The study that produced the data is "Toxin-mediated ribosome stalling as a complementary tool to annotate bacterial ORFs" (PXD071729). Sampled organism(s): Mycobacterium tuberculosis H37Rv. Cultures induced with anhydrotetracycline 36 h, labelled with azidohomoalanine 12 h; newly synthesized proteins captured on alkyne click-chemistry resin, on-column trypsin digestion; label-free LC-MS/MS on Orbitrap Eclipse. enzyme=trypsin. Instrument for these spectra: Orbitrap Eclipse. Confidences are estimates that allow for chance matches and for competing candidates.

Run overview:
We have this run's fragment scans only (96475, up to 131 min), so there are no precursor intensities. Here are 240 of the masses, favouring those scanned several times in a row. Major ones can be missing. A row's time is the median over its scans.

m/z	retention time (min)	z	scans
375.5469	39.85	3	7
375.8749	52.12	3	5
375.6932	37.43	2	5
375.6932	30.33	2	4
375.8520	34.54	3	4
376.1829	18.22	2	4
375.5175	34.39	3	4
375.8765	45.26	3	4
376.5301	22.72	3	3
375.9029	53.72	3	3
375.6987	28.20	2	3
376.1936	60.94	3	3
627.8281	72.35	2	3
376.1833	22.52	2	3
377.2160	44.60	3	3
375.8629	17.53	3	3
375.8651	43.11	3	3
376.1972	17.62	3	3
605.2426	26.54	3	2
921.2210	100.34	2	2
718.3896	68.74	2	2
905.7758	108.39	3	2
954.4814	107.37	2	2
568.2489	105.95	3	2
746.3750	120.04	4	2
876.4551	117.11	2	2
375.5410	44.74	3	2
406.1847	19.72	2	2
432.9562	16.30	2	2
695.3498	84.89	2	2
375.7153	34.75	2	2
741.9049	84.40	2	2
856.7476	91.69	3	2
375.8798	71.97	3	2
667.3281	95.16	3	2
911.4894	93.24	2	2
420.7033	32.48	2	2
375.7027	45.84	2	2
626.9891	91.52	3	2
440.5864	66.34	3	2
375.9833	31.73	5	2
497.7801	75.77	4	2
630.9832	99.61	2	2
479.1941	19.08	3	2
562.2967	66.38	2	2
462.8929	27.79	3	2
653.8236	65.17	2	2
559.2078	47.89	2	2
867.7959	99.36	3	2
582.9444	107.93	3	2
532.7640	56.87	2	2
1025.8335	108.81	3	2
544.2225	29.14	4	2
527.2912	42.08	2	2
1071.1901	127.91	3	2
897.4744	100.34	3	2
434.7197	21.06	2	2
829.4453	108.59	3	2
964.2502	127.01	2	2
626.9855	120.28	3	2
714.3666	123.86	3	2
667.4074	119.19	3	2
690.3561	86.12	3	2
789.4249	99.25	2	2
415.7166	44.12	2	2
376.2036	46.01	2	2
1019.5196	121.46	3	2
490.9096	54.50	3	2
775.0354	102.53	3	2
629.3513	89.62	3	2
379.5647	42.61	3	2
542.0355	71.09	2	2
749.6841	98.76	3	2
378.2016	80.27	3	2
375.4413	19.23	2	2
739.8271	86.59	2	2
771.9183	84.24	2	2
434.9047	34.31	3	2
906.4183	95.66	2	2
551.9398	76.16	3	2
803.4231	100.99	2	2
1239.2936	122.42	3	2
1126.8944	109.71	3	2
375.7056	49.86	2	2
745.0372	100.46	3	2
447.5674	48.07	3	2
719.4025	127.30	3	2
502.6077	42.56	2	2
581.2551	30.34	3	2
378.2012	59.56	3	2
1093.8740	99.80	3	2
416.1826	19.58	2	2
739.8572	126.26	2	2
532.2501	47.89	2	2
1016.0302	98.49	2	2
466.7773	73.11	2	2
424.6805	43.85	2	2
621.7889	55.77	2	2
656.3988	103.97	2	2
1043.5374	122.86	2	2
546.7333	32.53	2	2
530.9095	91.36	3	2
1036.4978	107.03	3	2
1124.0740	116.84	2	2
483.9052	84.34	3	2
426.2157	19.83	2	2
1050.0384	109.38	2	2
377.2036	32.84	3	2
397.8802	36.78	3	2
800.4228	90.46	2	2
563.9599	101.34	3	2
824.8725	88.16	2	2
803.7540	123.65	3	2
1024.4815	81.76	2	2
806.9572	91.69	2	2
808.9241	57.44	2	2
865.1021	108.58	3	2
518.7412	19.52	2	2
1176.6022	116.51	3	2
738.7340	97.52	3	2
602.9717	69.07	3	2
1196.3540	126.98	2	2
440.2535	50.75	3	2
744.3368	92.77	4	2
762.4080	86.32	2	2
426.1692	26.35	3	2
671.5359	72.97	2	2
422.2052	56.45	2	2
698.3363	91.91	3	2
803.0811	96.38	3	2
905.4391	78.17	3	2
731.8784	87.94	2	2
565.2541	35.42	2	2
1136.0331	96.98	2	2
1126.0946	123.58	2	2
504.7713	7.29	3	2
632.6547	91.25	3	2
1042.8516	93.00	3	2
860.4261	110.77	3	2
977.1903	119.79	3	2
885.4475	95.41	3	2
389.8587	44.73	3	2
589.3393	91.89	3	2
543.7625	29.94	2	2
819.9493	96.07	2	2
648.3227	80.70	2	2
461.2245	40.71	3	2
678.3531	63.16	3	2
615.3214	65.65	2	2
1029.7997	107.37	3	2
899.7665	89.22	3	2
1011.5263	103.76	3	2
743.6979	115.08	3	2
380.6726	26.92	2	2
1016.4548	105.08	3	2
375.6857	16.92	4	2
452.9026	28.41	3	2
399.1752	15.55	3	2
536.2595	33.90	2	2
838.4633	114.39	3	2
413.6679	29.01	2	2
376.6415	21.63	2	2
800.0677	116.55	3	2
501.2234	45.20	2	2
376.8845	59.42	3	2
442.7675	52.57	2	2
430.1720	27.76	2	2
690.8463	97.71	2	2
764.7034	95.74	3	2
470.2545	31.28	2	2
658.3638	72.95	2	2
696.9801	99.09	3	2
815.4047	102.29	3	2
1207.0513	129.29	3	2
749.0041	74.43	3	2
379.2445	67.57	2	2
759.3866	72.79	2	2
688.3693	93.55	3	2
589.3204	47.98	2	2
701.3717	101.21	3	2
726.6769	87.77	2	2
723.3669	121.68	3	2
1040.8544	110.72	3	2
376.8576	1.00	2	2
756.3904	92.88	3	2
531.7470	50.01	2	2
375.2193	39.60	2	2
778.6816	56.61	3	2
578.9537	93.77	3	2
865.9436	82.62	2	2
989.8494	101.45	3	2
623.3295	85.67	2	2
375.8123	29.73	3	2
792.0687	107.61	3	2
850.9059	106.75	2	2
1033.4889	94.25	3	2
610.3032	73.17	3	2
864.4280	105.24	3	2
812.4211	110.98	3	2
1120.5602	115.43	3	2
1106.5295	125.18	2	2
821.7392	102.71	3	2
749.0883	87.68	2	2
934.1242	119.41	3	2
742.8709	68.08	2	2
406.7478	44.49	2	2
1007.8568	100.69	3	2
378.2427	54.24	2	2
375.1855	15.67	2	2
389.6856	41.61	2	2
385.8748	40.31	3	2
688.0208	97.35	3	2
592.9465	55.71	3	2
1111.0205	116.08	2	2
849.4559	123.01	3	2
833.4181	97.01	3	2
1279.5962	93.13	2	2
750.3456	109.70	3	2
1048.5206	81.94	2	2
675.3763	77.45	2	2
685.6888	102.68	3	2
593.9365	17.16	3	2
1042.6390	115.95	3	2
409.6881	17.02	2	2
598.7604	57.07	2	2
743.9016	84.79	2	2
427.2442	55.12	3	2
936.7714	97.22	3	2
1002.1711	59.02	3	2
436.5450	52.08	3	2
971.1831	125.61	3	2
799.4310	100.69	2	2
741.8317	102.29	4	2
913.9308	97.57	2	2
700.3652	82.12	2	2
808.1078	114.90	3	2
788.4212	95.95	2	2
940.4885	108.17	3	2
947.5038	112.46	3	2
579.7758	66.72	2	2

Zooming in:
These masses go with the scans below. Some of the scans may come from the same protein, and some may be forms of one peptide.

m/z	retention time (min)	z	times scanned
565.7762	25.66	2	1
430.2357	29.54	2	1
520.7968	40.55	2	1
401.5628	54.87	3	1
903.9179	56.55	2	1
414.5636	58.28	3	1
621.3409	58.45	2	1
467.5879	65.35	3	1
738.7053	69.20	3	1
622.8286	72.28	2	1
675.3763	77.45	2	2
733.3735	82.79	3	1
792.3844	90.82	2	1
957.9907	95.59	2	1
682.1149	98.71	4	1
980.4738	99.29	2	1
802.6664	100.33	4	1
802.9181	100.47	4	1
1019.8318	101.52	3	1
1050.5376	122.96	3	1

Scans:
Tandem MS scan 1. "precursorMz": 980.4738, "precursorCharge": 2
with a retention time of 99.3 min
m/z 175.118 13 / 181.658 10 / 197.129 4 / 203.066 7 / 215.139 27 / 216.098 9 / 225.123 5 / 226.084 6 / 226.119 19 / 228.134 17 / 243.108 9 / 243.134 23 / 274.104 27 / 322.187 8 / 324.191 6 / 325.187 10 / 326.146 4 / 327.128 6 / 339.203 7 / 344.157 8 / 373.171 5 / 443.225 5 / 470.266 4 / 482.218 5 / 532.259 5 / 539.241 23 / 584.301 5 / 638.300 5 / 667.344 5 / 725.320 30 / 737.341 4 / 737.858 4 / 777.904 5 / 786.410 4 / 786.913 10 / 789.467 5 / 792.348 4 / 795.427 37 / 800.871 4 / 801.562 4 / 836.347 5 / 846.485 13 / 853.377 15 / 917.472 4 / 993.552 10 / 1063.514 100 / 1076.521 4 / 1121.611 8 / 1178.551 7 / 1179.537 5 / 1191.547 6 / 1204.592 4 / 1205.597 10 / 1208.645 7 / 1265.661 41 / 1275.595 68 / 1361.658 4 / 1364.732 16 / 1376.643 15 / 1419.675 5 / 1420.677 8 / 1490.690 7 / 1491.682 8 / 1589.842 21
Interpreted peaks:
mz,ion
175.118,y1
215.139,a2
216.098,int. NT
225.123,b2-H2O
228.134,int. VQ
243.108,int. QN
243.134,b2
322.187,y2
324.191,b3-H2O
326.146,int. QNT-H2O
339.203,int. PLQ
344.157,int. QNT
443.225,int. VQNT
470.266,b4
482.218,y3
532.259,y8^2
539.241,y4
584.301,b5
638.300,y10^2
667.344,b6-H2O
725.320,y5
737.341,y12-NH3^2
800.871,y13-H2O^2
836.347,y6-NH3
853.377,y6
1063.514,y8
1178.551,y9
1275.595,y10
1376.643,y11
1490.690,y12
1491.682,y12 isotope
Leading candidate: EIVQNTPDPLQWGC(cam)FR - very strong, 99%

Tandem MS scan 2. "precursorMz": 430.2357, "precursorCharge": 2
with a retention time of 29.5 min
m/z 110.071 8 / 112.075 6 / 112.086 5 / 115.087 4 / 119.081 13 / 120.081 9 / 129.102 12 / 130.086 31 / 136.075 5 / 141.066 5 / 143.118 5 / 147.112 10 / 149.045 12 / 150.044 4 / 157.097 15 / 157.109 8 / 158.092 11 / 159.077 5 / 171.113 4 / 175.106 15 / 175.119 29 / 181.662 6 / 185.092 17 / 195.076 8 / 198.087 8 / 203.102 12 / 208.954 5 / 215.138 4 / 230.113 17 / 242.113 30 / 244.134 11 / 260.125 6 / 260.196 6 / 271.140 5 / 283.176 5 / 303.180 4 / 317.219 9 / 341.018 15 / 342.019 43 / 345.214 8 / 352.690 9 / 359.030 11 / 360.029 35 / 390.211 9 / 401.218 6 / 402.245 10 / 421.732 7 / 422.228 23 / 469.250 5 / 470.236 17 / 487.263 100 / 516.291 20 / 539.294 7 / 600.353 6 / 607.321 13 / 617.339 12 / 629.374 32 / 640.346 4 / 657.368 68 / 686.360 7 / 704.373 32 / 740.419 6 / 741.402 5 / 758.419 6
Interpreted peaks:
mz,ion
112.086,imm R-NH3
141.066,int. TG-H2O
143.118,int. GL-CO
157.109,y1-H2O
158.092,y1-NH3
159.077,int. TG
171.113,int. GL
175.106,a2
175.119,y1
185.092,b2-H2O
203.102,b2
242.113,b3-H2O
244.134,y4^2
260.125,b3
303.180,y2
390.211,y3
469.250,y4-H2O
470.236,y4-NH3
487.263,y4
600.353,y5
640.346,y6-NH3
657.368,y6
740.419,y7-H2O
741.402,y7-NH3
758.419,y7
Leading candidate: TTGLPSQR - very strong, 99%

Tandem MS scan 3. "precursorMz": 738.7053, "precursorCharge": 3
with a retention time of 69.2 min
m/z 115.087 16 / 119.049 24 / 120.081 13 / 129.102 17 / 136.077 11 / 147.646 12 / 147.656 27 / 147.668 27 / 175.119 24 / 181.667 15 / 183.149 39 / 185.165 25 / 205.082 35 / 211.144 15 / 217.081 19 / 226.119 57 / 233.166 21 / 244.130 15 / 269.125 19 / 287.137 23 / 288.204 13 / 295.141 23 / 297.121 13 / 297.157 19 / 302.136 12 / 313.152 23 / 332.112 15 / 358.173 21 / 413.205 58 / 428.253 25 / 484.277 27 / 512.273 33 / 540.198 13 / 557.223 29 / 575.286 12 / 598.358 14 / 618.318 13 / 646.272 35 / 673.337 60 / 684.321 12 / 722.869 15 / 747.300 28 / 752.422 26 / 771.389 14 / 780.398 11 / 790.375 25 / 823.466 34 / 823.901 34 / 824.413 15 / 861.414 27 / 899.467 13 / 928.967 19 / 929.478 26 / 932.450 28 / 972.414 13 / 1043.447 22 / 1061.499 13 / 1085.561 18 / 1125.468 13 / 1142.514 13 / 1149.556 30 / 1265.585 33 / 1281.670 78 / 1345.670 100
Interpreted peaks:
mz,ion
136.077,imm Y
175.119,y1
269.125,b3-H2O
287.137,b3
288.204,y2
297.157,int. QAP
302.136,int. SDV
358.173,b4
413.205,int. PISD
512.273,int. PISDV
575.286,y9^2
673.337,y11^2
722.869,y12^2
752.422,y6
771.389,y13-H2O^2
780.398,y13^2
823.901,y14^2
899.467,y7
928.967,y16^2
1149.556,y9
1281.670,y11-CH4SO
1345.670,y11
Leading candidate: ASQAPISDVPVSYM(ox)QAQHIR - very strong, 99%

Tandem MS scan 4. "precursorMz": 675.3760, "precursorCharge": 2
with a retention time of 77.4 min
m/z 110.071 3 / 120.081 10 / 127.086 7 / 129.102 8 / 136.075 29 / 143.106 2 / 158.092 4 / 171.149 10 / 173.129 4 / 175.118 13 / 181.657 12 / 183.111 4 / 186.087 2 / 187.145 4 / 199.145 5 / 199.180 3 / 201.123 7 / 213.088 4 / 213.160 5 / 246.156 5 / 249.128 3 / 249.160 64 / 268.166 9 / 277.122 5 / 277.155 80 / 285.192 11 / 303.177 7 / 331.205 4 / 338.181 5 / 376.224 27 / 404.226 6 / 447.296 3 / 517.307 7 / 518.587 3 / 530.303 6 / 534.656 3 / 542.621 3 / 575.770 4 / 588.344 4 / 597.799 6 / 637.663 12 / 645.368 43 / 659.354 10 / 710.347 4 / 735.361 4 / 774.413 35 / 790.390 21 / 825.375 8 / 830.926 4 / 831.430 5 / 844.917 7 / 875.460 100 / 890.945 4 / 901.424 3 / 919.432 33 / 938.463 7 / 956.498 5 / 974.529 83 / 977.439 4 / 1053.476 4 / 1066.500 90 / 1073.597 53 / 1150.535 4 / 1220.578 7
Interpreted peaks:
mz,ion
136.075,imm Y
158.092,y1-NH3
171.149,int. VV-CO
173.129,int. VT-CO
175.118,y1
183.111,int. VT-H2O
199.145,int. VV
201.123,int. VT
213.160,int. LV
246.156,y2
249.160,a2
277.155,b2
303.177,y3
376.224,b3
404.226,y4
517.307,y5
588.344,y6
645.368,y7
774.413,y8
875.460,y9
974.529,y10
1073.597,y11
Leading candidate: YLVVTEGALTGAR - very strong, 99%

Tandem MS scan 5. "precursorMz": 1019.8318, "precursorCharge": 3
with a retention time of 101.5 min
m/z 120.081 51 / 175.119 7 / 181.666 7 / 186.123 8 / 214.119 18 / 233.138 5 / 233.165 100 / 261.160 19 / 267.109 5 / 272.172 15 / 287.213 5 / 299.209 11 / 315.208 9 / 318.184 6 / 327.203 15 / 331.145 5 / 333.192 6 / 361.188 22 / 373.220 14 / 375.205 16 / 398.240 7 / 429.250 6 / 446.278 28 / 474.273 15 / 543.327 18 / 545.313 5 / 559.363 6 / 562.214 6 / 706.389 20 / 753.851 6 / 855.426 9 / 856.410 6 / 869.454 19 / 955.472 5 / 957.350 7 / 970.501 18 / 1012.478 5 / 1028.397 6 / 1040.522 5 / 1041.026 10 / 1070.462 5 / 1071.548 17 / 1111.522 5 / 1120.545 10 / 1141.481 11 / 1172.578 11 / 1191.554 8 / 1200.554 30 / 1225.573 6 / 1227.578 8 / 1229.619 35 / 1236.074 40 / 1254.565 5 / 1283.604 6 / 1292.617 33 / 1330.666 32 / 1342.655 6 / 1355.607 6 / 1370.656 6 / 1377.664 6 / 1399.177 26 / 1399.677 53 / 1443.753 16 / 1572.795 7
Interpreted peaks:
mz,ion
120.081,imm F
175.119,y1
214.119,int. GGV
233.165,a2
261.160,b2
267.109,int. EH
272.172,y2
318.184,b3
327.203,int. IGGV
331.145,int. C(cam)GL
373.220,y3
375.205,b4
446.278,a5
474.273,b5
543.327,y5
706.389,y6
855.426,y15^2
869.454,y7
955.472,y17^2
970.501,y8
1040.522,y19^2
1041.026,y19^2 isotope
1071.548,y9
1120.545,y20^2
1191.554,y21-H2O^2
1200.554,y21^2
1229.619,y11
1236.074,y22^2
1283.604,y23-H2O^2
1292.617,y23^2
1330.666,y12
1370.656,y25^2
1399.177,y26^2
1399.677,y26^2 isotope
1443.753,y13
1572.795,y14
Leading candidate: FIGGVLAC(cam)C(cam)GLAEHELTGTTTYYGLTPR - very strong, 99%

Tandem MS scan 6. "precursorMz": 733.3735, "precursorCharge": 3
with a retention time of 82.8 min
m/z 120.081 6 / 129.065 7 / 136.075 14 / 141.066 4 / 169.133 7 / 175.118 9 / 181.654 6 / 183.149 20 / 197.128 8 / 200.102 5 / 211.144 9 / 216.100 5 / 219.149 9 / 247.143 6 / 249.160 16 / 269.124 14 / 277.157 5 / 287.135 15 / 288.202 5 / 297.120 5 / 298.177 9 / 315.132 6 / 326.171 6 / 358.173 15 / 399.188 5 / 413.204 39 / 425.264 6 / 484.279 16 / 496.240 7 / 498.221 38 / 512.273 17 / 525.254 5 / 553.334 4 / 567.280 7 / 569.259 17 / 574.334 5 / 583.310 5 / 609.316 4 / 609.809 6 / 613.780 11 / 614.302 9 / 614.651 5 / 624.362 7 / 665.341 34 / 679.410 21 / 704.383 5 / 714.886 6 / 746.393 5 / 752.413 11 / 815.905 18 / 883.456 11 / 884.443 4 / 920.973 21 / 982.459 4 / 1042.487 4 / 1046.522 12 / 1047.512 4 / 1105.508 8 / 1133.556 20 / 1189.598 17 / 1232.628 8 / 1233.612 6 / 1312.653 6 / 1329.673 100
Relative to scan 3, the neutral mass is about 16.00 Da lighter. The peaks in common include that scan's b3, b4, y1, y2 and y6. Shifted by that mass, divided by the ion's charge: that scan's y7 to 883.456, y9 to 1133.556, y9^2 to 567.280, y11 to 1329.673, y11^2 to 665.341.
Interpreted peaks:
mz,ion
136.075,imm Y
141.066,b2-H2O
169.133,int. VP-CO
175.118,y1
183.149,int. PI-CO
197.128,int. VP
200.102,int. QA
211.144,int. PI
216.100,int. SQ
269.124,b3-H2O
287.135,b3
288.202,y2
298.177,int. PIS
358.173,b4
399.188,int. SDVP
413.204,int. PISD
425.264,y3
512.273,int. PISDV
567.280,y9^2
624.362,y5
665.341,y11^2
714.886,y12^2
752.413,y6
815.905,y14^2
883.456,y7
920.973,y16^2
1046.522,y8
1133.556,y9
1232.628,y10
1312.653,y11-NH3
1329.673,y11
Leading candidate: ASQAPISDVPVSYMQAQHIR - very strong, 99%

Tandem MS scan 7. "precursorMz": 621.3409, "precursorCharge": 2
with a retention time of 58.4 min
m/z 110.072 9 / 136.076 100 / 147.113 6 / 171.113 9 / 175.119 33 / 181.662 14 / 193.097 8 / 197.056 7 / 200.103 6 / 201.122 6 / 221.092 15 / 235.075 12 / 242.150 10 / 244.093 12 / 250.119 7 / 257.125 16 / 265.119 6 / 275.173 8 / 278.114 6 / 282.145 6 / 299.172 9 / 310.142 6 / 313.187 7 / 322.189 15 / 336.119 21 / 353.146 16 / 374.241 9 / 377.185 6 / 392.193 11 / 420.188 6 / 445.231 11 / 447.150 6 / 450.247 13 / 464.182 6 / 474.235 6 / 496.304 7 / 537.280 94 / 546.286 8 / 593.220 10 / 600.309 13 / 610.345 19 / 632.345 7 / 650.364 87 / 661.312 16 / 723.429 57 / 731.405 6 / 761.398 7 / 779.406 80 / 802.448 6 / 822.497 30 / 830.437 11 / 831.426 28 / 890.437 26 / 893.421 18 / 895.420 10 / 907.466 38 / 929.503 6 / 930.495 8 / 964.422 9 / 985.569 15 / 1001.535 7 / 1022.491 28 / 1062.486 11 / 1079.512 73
Interpreted peaks:
mz,ion
110.072,imm H
136.076,imm Y
175.119,y1
257.125,b3
299.172,int. INA
377.185,int. NYV
392.193,a4
420.188,b4
496.304,y4
610.345,y5
632.345,b6
723.429,y6
822.497,y7
985.569,y8
Leading candidate: AANYVINAHLR - very strong, 99%
Likely interfering peptide: YGDQEISQFR, 2+, precursor 621.79. Ions: b2 221.092, y2 322.189, b3 336.119, y3 450.247, b4 464.182, y4 537.280, b5 593.220, y5 650.364, y6 779.406, y7 907.466, y8 1022.491, y9 1079.512

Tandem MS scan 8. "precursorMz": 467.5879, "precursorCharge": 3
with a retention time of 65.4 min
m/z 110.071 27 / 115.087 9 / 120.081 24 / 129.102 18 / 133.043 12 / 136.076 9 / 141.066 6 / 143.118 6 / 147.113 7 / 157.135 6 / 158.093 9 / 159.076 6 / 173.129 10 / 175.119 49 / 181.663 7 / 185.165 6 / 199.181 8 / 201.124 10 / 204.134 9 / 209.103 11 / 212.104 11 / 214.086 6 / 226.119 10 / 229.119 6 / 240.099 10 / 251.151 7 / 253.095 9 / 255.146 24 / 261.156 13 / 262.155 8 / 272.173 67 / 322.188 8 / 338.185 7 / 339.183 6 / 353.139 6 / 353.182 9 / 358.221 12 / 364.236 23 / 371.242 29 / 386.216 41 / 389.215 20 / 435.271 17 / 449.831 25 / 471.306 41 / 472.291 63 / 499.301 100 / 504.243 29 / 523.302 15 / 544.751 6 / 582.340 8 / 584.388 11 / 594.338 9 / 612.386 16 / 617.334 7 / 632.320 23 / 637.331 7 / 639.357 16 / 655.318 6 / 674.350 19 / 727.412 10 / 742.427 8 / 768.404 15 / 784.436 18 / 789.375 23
Interpreted peaks:
mz,ion
129.102,y1-H2O
147.113,y1
158.093,b3^2
261.156,y2
358.221,a4
386.216,b4
389.215,y4
471.306,a5
499.301,b5
504.243,y5
584.388,a6
612.386,b6
617.334,y6
674.350,y7
727.412,b7
784.436,b8
789.375,y8
Leading candidate: RASALLDGLDGANK - very strong, 99%
Likely interfering peptide: LLHAFGEC(cam)TVPR, 3+, precursor 467.24. Ions: y1 175.119, y2 272.173, b3 364.236, y3 371.242, b4 435.271, y4 472.291, b5 582.340, y5 632.320, b7 768.404

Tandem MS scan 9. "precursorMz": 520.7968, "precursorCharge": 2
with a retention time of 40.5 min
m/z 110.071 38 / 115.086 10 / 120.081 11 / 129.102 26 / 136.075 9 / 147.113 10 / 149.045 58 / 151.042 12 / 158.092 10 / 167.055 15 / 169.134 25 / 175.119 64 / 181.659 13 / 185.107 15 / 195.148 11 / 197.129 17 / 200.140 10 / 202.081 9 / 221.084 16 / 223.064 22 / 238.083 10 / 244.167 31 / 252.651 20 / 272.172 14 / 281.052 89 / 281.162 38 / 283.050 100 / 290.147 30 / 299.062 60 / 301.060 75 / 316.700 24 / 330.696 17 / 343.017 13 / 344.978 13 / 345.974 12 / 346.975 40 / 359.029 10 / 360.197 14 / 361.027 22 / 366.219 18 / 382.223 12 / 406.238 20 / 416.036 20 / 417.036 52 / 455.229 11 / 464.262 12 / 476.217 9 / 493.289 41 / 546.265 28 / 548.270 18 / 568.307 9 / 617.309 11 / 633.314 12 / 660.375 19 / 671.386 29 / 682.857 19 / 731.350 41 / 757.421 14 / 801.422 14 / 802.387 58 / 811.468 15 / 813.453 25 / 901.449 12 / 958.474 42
Interpreted peaks:
mz,ion
158.092,y1-NH3
175.119,y1
200.140,a2
281.162,b3-H2O
360.197,y4
671.386,y7
813.453,y9
Leading candidate: QVAAPITGGAR - strong, 90%

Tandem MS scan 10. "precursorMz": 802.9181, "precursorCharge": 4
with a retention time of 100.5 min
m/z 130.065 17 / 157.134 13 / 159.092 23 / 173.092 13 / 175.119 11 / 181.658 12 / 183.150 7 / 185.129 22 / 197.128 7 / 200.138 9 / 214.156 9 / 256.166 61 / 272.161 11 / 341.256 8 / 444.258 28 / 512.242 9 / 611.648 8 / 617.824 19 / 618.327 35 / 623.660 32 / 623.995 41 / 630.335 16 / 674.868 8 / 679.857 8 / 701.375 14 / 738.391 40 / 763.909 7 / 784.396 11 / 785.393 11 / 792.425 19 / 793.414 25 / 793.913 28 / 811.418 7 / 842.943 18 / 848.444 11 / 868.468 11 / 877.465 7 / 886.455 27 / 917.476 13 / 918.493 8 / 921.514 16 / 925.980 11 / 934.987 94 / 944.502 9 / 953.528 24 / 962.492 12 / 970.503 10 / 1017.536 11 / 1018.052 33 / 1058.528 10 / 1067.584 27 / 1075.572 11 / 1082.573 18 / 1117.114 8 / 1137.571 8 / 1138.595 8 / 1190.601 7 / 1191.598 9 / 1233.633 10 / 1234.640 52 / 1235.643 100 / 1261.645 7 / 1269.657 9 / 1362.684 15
Interpreted peaks:
mz,ion
159.092,imm W
272.161,int. TIG
623.660,y18^3
623.995,y18^3 isotope
763.909,y14^2
792.425,y15^2
793.414,y8-NH3
842.943,y16^2
886.455,y17^2
925.980,y18-H2O^2
934.987,y18^2
970.503,y19^2
1082.573,b11
1190.601,b23-H2O^2
Leading candidate: VGPLTIGTLDDWAPSTGSTVSWRPSAVAHTK with an M+1 precursor - weak, 60%; or another sequence or form - weak, 40%

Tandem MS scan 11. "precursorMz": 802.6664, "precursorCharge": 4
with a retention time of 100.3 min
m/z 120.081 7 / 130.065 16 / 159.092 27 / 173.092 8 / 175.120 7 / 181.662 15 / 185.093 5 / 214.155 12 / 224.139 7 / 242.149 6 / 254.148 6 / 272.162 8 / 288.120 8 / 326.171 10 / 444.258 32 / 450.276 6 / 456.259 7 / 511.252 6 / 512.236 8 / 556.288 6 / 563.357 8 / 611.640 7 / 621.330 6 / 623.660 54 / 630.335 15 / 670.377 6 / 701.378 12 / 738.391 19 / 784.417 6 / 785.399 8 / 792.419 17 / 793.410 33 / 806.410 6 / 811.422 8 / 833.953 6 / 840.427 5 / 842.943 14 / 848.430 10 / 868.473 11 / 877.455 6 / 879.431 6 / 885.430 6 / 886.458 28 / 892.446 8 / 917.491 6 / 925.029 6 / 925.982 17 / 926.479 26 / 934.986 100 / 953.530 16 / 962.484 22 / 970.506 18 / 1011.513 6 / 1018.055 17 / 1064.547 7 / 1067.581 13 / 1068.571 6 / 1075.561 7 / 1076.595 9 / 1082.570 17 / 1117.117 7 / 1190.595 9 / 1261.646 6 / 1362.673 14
Interpreted peaks:
mz,ion
159.092,imm W
185.093,int. PS
242.149,int. AVA
254.148,b3
272.162,int. TIG
450.276,b5-H2O
456.259,y4
563.357,b6-H2O
623.660,y18^3
792.419,y15^2
842.943,y16^2
877.455,y17-H2O^2
886.458,y17^2
925.982,y18-H2O^2
926.479,y18-NH3^2
934.986,y18^2
970.506,y19^2
1082.570,b11
1190.595,b23-H2O^2
Leading candidate: VGPLTIGTLDDWAPSTGSTVSWRPSAVAHTK - strong, 90%

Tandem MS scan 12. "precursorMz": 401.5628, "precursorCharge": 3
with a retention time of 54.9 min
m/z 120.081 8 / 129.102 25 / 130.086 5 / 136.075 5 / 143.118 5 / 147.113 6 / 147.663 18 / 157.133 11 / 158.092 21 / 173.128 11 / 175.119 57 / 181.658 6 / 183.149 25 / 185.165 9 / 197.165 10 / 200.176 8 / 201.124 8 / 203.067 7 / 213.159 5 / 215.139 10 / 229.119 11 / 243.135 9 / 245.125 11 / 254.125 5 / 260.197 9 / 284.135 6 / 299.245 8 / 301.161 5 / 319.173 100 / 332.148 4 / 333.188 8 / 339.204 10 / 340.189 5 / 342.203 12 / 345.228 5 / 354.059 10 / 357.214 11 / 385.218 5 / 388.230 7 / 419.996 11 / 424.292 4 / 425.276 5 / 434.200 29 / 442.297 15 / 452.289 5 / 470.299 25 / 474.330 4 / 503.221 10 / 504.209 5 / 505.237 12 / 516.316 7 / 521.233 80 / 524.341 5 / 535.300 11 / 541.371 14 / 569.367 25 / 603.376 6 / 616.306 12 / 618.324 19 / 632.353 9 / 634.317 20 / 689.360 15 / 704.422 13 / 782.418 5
Interpreted peaks:
mz,ion
158.092,y1-NH3
173.128,int. LS-CO
175.119,y1
185.165,int. LV-CO
200.176,a2
201.124,int. LS
203.067,int. SD
213.159,int. LV
215.139,int. EL-CO
229.119,int. VE
243.135,int. EL
245.125,y2-NH3
301.161,y3-H2O
319.173,y3
339.204,b3-H2O
340.189,b3-NH3
342.203,int. VEL
357.214,b3
434.200,y4
452.289,b4-H2O
470.299,b4
503.221,y5-H2O
504.209,y5-NH3
521.233,y5
541.371,a5
569.367,b5
616.306,y6-H2O
634.317,y6
Leading candidate: KVELVLSDGSR - very strong, 99%

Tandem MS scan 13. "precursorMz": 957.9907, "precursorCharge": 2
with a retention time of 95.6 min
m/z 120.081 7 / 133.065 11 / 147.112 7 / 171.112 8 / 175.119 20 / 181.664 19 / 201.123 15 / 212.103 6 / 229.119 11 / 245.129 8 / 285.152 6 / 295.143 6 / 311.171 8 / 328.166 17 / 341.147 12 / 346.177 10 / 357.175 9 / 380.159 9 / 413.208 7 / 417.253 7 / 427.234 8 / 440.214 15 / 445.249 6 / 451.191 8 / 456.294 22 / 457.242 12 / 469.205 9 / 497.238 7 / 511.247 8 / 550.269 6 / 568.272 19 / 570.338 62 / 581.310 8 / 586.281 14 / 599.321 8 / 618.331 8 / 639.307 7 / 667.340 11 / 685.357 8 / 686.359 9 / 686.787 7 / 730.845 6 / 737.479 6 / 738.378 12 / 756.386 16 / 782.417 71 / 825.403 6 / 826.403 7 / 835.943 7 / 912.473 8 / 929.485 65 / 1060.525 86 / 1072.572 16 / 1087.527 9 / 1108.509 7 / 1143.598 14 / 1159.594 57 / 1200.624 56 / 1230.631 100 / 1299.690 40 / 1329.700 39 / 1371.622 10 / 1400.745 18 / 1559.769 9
Interpreted peaks:
mz,ion
120.081,imm F
171.112,int. AV
175.119,y1
201.123,a2
212.103,int. NP
229.119,b2
245.129,int. FP
357.175,b3
440.214,int. DNPI
456.294,y4
497.238,b5-H2O
568.272,b6-H2O
570.338,y5
586.281,b6
667.340,b7-H2O
685.357,b7
738.378,b8-H2O
756.386,b8
782.417,y7
929.485,y8
1060.525,y9
1159.594,y10
1230.631,b12
1329.700,y12
1400.745,y13
Leading candidate: VEQGTAVAVMFPDNPIAR - very strong, 99%

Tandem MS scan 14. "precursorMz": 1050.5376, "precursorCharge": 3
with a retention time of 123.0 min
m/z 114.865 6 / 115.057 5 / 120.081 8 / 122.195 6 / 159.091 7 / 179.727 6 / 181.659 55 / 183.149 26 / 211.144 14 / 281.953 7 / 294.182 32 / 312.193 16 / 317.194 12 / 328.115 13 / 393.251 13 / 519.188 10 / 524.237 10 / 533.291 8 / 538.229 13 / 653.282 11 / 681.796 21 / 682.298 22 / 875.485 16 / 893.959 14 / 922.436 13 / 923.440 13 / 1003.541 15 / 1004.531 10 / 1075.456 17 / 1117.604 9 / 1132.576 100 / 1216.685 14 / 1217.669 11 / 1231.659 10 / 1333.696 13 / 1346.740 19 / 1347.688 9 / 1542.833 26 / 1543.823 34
Interpreted peaks:
mz,ion
120.081,imm F
159.091,imm W
294.182,int. PIT-H2O
312.193,int. PIT
317.194,y3
922.436,y10
923.440,y10 isotope
1075.456,b10
1132.576,y12
1231.659,y13
1542.833,y16
1543.823,y16 isotope
Leading candidate: TPADAM(ox)TQGWFTGLIPITVPIAGSAFGDAAR with an M+1 precursor - weak, 50%; or TPADAMTQGW(ox)FTGLIPITVPIAGSAFGDAAR with an M+1 precursor - very weak, 5%; or another sequence or form - weak, 45%

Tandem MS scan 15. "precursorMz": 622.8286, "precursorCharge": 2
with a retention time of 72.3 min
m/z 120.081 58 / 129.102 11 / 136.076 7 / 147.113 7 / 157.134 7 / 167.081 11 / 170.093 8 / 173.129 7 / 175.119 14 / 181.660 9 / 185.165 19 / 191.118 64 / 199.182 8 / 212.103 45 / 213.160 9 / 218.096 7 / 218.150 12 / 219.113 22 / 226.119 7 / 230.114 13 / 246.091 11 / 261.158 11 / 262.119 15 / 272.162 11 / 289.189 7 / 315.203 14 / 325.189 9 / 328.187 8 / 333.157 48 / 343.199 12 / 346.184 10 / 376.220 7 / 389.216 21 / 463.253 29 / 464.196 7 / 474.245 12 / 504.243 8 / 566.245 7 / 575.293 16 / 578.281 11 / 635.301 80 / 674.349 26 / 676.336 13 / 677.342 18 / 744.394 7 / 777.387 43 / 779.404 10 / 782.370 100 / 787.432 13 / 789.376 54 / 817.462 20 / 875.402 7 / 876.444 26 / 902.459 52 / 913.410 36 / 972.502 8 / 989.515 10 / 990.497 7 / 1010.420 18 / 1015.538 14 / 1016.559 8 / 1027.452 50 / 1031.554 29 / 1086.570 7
Against scan 8, this peptide measures about 156.10 Da lighter. The peaks in common include that scan's y1, y2, y4, y5, y7 and y8. Moved by the same mass: that scan's b4 to 230.114 (b3 here), b5 to 343.199 (b4 here).
Interpreted peaks:
mz,ion
129.102,y1-H2O
147.113,y1
212.103,b3-H2O
230.114,b3
261.158,y2
272.162,int. SAL
315.203,a4
325.189,b4-H2O
343.199,b4
389.216,y4
504.243,y5
674.349,y7
789.376,y8
902.459,y9
1015.538,y10
1086.570,y11
Leading candidate: ASALLDGLDGANK - very strong, 99%
Likely interfering peptide: AFNMFGDSSAAK, 2+, precursor 623.28. Ions: y2 218.150, b2 219.113, y3 289.189, b3 333.157, y4 376.220, y5 463.253, b4 464.196, y6 578.281, y7 635.301, y8 782.370, y9 913.410, y10 1027.452

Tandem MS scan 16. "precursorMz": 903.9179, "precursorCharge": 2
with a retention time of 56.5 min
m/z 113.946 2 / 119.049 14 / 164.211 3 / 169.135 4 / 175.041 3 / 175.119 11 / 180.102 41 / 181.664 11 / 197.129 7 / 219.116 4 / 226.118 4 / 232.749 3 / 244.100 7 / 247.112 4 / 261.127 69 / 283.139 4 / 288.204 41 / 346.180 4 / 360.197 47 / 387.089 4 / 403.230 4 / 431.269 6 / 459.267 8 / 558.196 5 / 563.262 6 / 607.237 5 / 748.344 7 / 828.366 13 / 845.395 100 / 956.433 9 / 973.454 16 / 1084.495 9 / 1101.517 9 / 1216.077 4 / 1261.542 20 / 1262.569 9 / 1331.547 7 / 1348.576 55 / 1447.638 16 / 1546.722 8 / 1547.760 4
Interpreted peaks:
mz,ion
175.119,y1
197.129,b2-CH4SO
219.116,int. M(ox)V-CO
226.118,int. QP
247.112,int. M(ox)V
261.127,b2
283.139,int. QPG
288.204,y2
346.180,int. M(ox)VV
360.197,b3
403.230,y3
431.269,a4
459.267,b4
558.196,int. PGQC(cam)D
563.262,y4
748.344,y6
828.366,y7-NH3
845.395,y7
956.433,y8-NH3
973.454,y8
1084.495,y9-NH3
1101.517,y9
1261.542,y10
1331.547,y11-NH3
1348.576,y11
1447.638,y12
1546.722,y13
Leading candidate: LM(ox)VVSC(cam)QQPGQC(cam)DIR - very strong, 99%

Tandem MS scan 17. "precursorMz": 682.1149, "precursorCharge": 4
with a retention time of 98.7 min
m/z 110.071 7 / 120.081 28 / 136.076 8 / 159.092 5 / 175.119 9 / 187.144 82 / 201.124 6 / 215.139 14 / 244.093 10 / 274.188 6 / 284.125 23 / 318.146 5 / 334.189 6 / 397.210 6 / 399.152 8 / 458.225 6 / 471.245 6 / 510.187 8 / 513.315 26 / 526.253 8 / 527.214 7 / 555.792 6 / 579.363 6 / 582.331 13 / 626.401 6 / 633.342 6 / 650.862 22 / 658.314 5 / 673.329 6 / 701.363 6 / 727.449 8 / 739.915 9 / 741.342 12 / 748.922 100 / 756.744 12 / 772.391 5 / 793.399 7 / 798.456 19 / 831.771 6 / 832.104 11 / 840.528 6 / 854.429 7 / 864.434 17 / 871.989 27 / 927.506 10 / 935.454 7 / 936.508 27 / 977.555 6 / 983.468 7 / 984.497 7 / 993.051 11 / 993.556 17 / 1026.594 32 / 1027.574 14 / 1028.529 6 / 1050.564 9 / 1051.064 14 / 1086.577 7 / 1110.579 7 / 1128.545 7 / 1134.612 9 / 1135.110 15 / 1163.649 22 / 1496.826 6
Interpreted peaks:
mz,ion
110.071,imm H
120.081,imm F
175.119,y1
187.144,a2
215.139,b2
244.093,int. QD
284.125,int. DPA
334.189,int. PVH
397.210,int. PADI
399.152,int. DPAD
458.225,b4
471.245,int. PVHH
513.315,y4
526.253,int. PADIE
582.331,y10^2
626.401,y5
650.862,y11^2
727.449,y6
739.915,y13-H2O^2
741.342,b7
748.922,y13^2
756.744,y20^3
798.456,y14^2
840.528,y7
854.429,b8
871.989,y15^2
927.506,y16-H2O^2
936.508,y16^2
983.468,b9
993.051,y17^2
993.556,y17^2 isotope
1026.594,y9
1050.564,y18^2
1051.064,y18^2 isotope
1134.612,y20^2
1135.110,y20^2 isotope
1163.649,y10
1496.826,y13
Leading candidate: TIQDPADIEFVPVHHGELTLPQIR - very strong, 99%

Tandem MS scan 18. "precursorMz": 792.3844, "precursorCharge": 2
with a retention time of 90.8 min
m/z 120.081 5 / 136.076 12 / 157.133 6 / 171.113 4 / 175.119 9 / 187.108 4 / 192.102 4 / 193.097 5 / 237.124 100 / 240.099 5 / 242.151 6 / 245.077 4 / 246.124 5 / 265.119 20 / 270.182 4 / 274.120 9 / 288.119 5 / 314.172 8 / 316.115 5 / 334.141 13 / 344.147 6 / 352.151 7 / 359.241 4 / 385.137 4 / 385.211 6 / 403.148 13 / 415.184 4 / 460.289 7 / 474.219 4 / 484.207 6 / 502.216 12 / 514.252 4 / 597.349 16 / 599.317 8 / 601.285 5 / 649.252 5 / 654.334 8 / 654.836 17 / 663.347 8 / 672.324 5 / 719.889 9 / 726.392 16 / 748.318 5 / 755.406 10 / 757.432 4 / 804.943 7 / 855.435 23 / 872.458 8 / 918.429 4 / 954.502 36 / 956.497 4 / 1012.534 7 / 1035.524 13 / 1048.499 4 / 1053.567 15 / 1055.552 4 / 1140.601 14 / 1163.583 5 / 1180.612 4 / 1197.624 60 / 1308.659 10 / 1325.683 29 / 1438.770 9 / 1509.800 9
Interpreted peaks:
mz,ion
120.081,imm F
136.076,imm Y
175.119,y1
246.124,a2
274.120,b2
757.432,y7
855.435,y8-NH3
872.458,y8
1035.524,y9
1163.583,y10
Leading candidate: SWFQYN(deam)GNGQIIR - strong, 85%; or another sequence or form - very weak, 15%

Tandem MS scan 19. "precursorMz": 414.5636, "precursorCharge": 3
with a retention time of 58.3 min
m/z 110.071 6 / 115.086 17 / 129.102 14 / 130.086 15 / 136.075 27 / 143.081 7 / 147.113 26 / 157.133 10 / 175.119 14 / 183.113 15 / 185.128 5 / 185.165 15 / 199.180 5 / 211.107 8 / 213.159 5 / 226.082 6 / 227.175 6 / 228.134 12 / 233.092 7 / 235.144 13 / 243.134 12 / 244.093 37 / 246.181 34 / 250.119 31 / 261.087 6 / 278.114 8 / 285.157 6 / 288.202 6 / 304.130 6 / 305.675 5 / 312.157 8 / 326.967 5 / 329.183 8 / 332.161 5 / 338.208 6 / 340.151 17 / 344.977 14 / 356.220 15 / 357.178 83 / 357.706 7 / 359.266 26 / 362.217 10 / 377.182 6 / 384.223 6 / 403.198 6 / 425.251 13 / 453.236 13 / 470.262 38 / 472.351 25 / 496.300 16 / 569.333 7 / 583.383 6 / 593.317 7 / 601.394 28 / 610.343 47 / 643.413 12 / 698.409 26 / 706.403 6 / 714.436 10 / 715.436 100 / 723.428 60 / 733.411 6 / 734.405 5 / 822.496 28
Same neutral mass as scan 7, in a different charge state and at about the same time. The peaks in common include that scan's y1, y4, y5, y6 and y7.
Interpreted peaks:
mz,ion
110.071,imm H
115.086,a2
136.075,imm Y
143.081,b2
175.119,y1
288.202,y2
305.675,y5^2
362.217,y6^2
377.182,int. NYV
496.300,y4
593.317,y5-NH3
610.343,y5
706.403,y6-NH3
723.428,y6
822.496,y7
Leading candidate: AANYVINAHLR - very strong, 99%
Likely interfering peptide: INELLVK, 2+, precursor 414.76. Ions: y1 147.113, b2 228.134, y2 246.181, b3 357.178, y3 359.266, b4 470.262, y4 472.351, y5 601.394, y6 715.436

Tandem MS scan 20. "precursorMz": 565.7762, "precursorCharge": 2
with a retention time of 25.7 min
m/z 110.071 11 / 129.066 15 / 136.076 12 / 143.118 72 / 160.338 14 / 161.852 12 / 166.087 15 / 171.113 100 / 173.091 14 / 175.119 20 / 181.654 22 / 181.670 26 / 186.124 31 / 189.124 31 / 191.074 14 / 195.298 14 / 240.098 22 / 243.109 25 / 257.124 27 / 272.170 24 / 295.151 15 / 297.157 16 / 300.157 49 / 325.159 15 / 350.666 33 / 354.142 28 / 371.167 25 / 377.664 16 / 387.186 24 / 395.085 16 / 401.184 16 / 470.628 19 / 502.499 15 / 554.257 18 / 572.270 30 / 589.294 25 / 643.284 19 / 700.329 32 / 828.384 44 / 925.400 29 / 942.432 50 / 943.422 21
Interpreted peaks:
mz,ion
143.118,a2
171.113,b2
189.124,y2
243.109,int. QN
257.124,int. QQ
300.157,b3
371.167,int. QQN
387.186,b4
554.257,b6-H2O
572.270,b6
700.329,b7
828.384,b8
925.400,b9-NH3
942.432,b9
943.422,y9-NH3
Leading candidate: VAESGQQQNVA - very strong, 99%

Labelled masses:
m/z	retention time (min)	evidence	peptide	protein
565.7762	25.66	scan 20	VAESGQQQNVA	papA3
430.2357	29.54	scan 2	TTGLPSQR	rimP
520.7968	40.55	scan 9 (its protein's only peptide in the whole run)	QVAAPITGGAR	proW (rests on one peptide)
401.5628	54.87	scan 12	KVELVLSDGSR	rimP
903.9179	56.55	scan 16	LM(ox)VVSC(cam)QQPGQC(cam)DIR	papA3
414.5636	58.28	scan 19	AANYVINAHLR	papA3
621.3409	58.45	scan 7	AANYVINAHLR	papA3
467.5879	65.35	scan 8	RASALLDGLDGANK	rimP
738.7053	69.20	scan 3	ASQAPISDVPVSYM(ox)QAQHIR	papA3
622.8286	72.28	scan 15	ASALLDGLDGANK	rimP
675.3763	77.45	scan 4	YLVVTEGALTGAR	fhaB
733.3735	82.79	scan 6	ASQAPISDVPVSYMQAQHIR	papA3
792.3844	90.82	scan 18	SWFQYN(deam)GNGQIIR	papA3
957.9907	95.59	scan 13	VEQGTAVAVMFPDNPIAR	papA3
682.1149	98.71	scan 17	TIQDPADIEFVPVHHGELTLPQIR	papA3
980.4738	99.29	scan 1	EIVQNTPDPLQWGC(cam)FR	papA3
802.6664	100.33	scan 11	VGPLTIGTLDDWAPSTGSTVSWRPSAVAHTK	papA3
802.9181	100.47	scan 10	VGPLTIGTLDDWAPSTGSTVSWRPSAVAHTK with an M+1 precursor (uncertain)	papA3, if the peptide is right
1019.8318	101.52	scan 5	FIGGVLAC(cam)C(cam)GLAEHELTGTTTYYGLTPR	papA3
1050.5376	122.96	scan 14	TPADAM(ox)TQGWFTGLIPITVPIAGSAFGDAAR with an M+1 precursor (uncertain)	papA3, if the peptide is right

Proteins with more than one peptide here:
- Scans 1, 3, 5, 6, 7, 11, 13, 16, 17, 18, 19 and 20: 10 peptides of Acyltransferase PapA3 (papA3, P9WIK5). These scans cover residues 4-54, 69-94, 101-113, 115-154, 287-314, 428-445 and 462-472 of its 472 residues. Scans 10 and 14 may belong here too.
- Scans 2, 8, 12 and 15: 4 peptides of Ribosome maturation factor RimP (rimP, P9WH17). These scans cover residues 2-9, 61-74 and 105-115 of its 183 residues.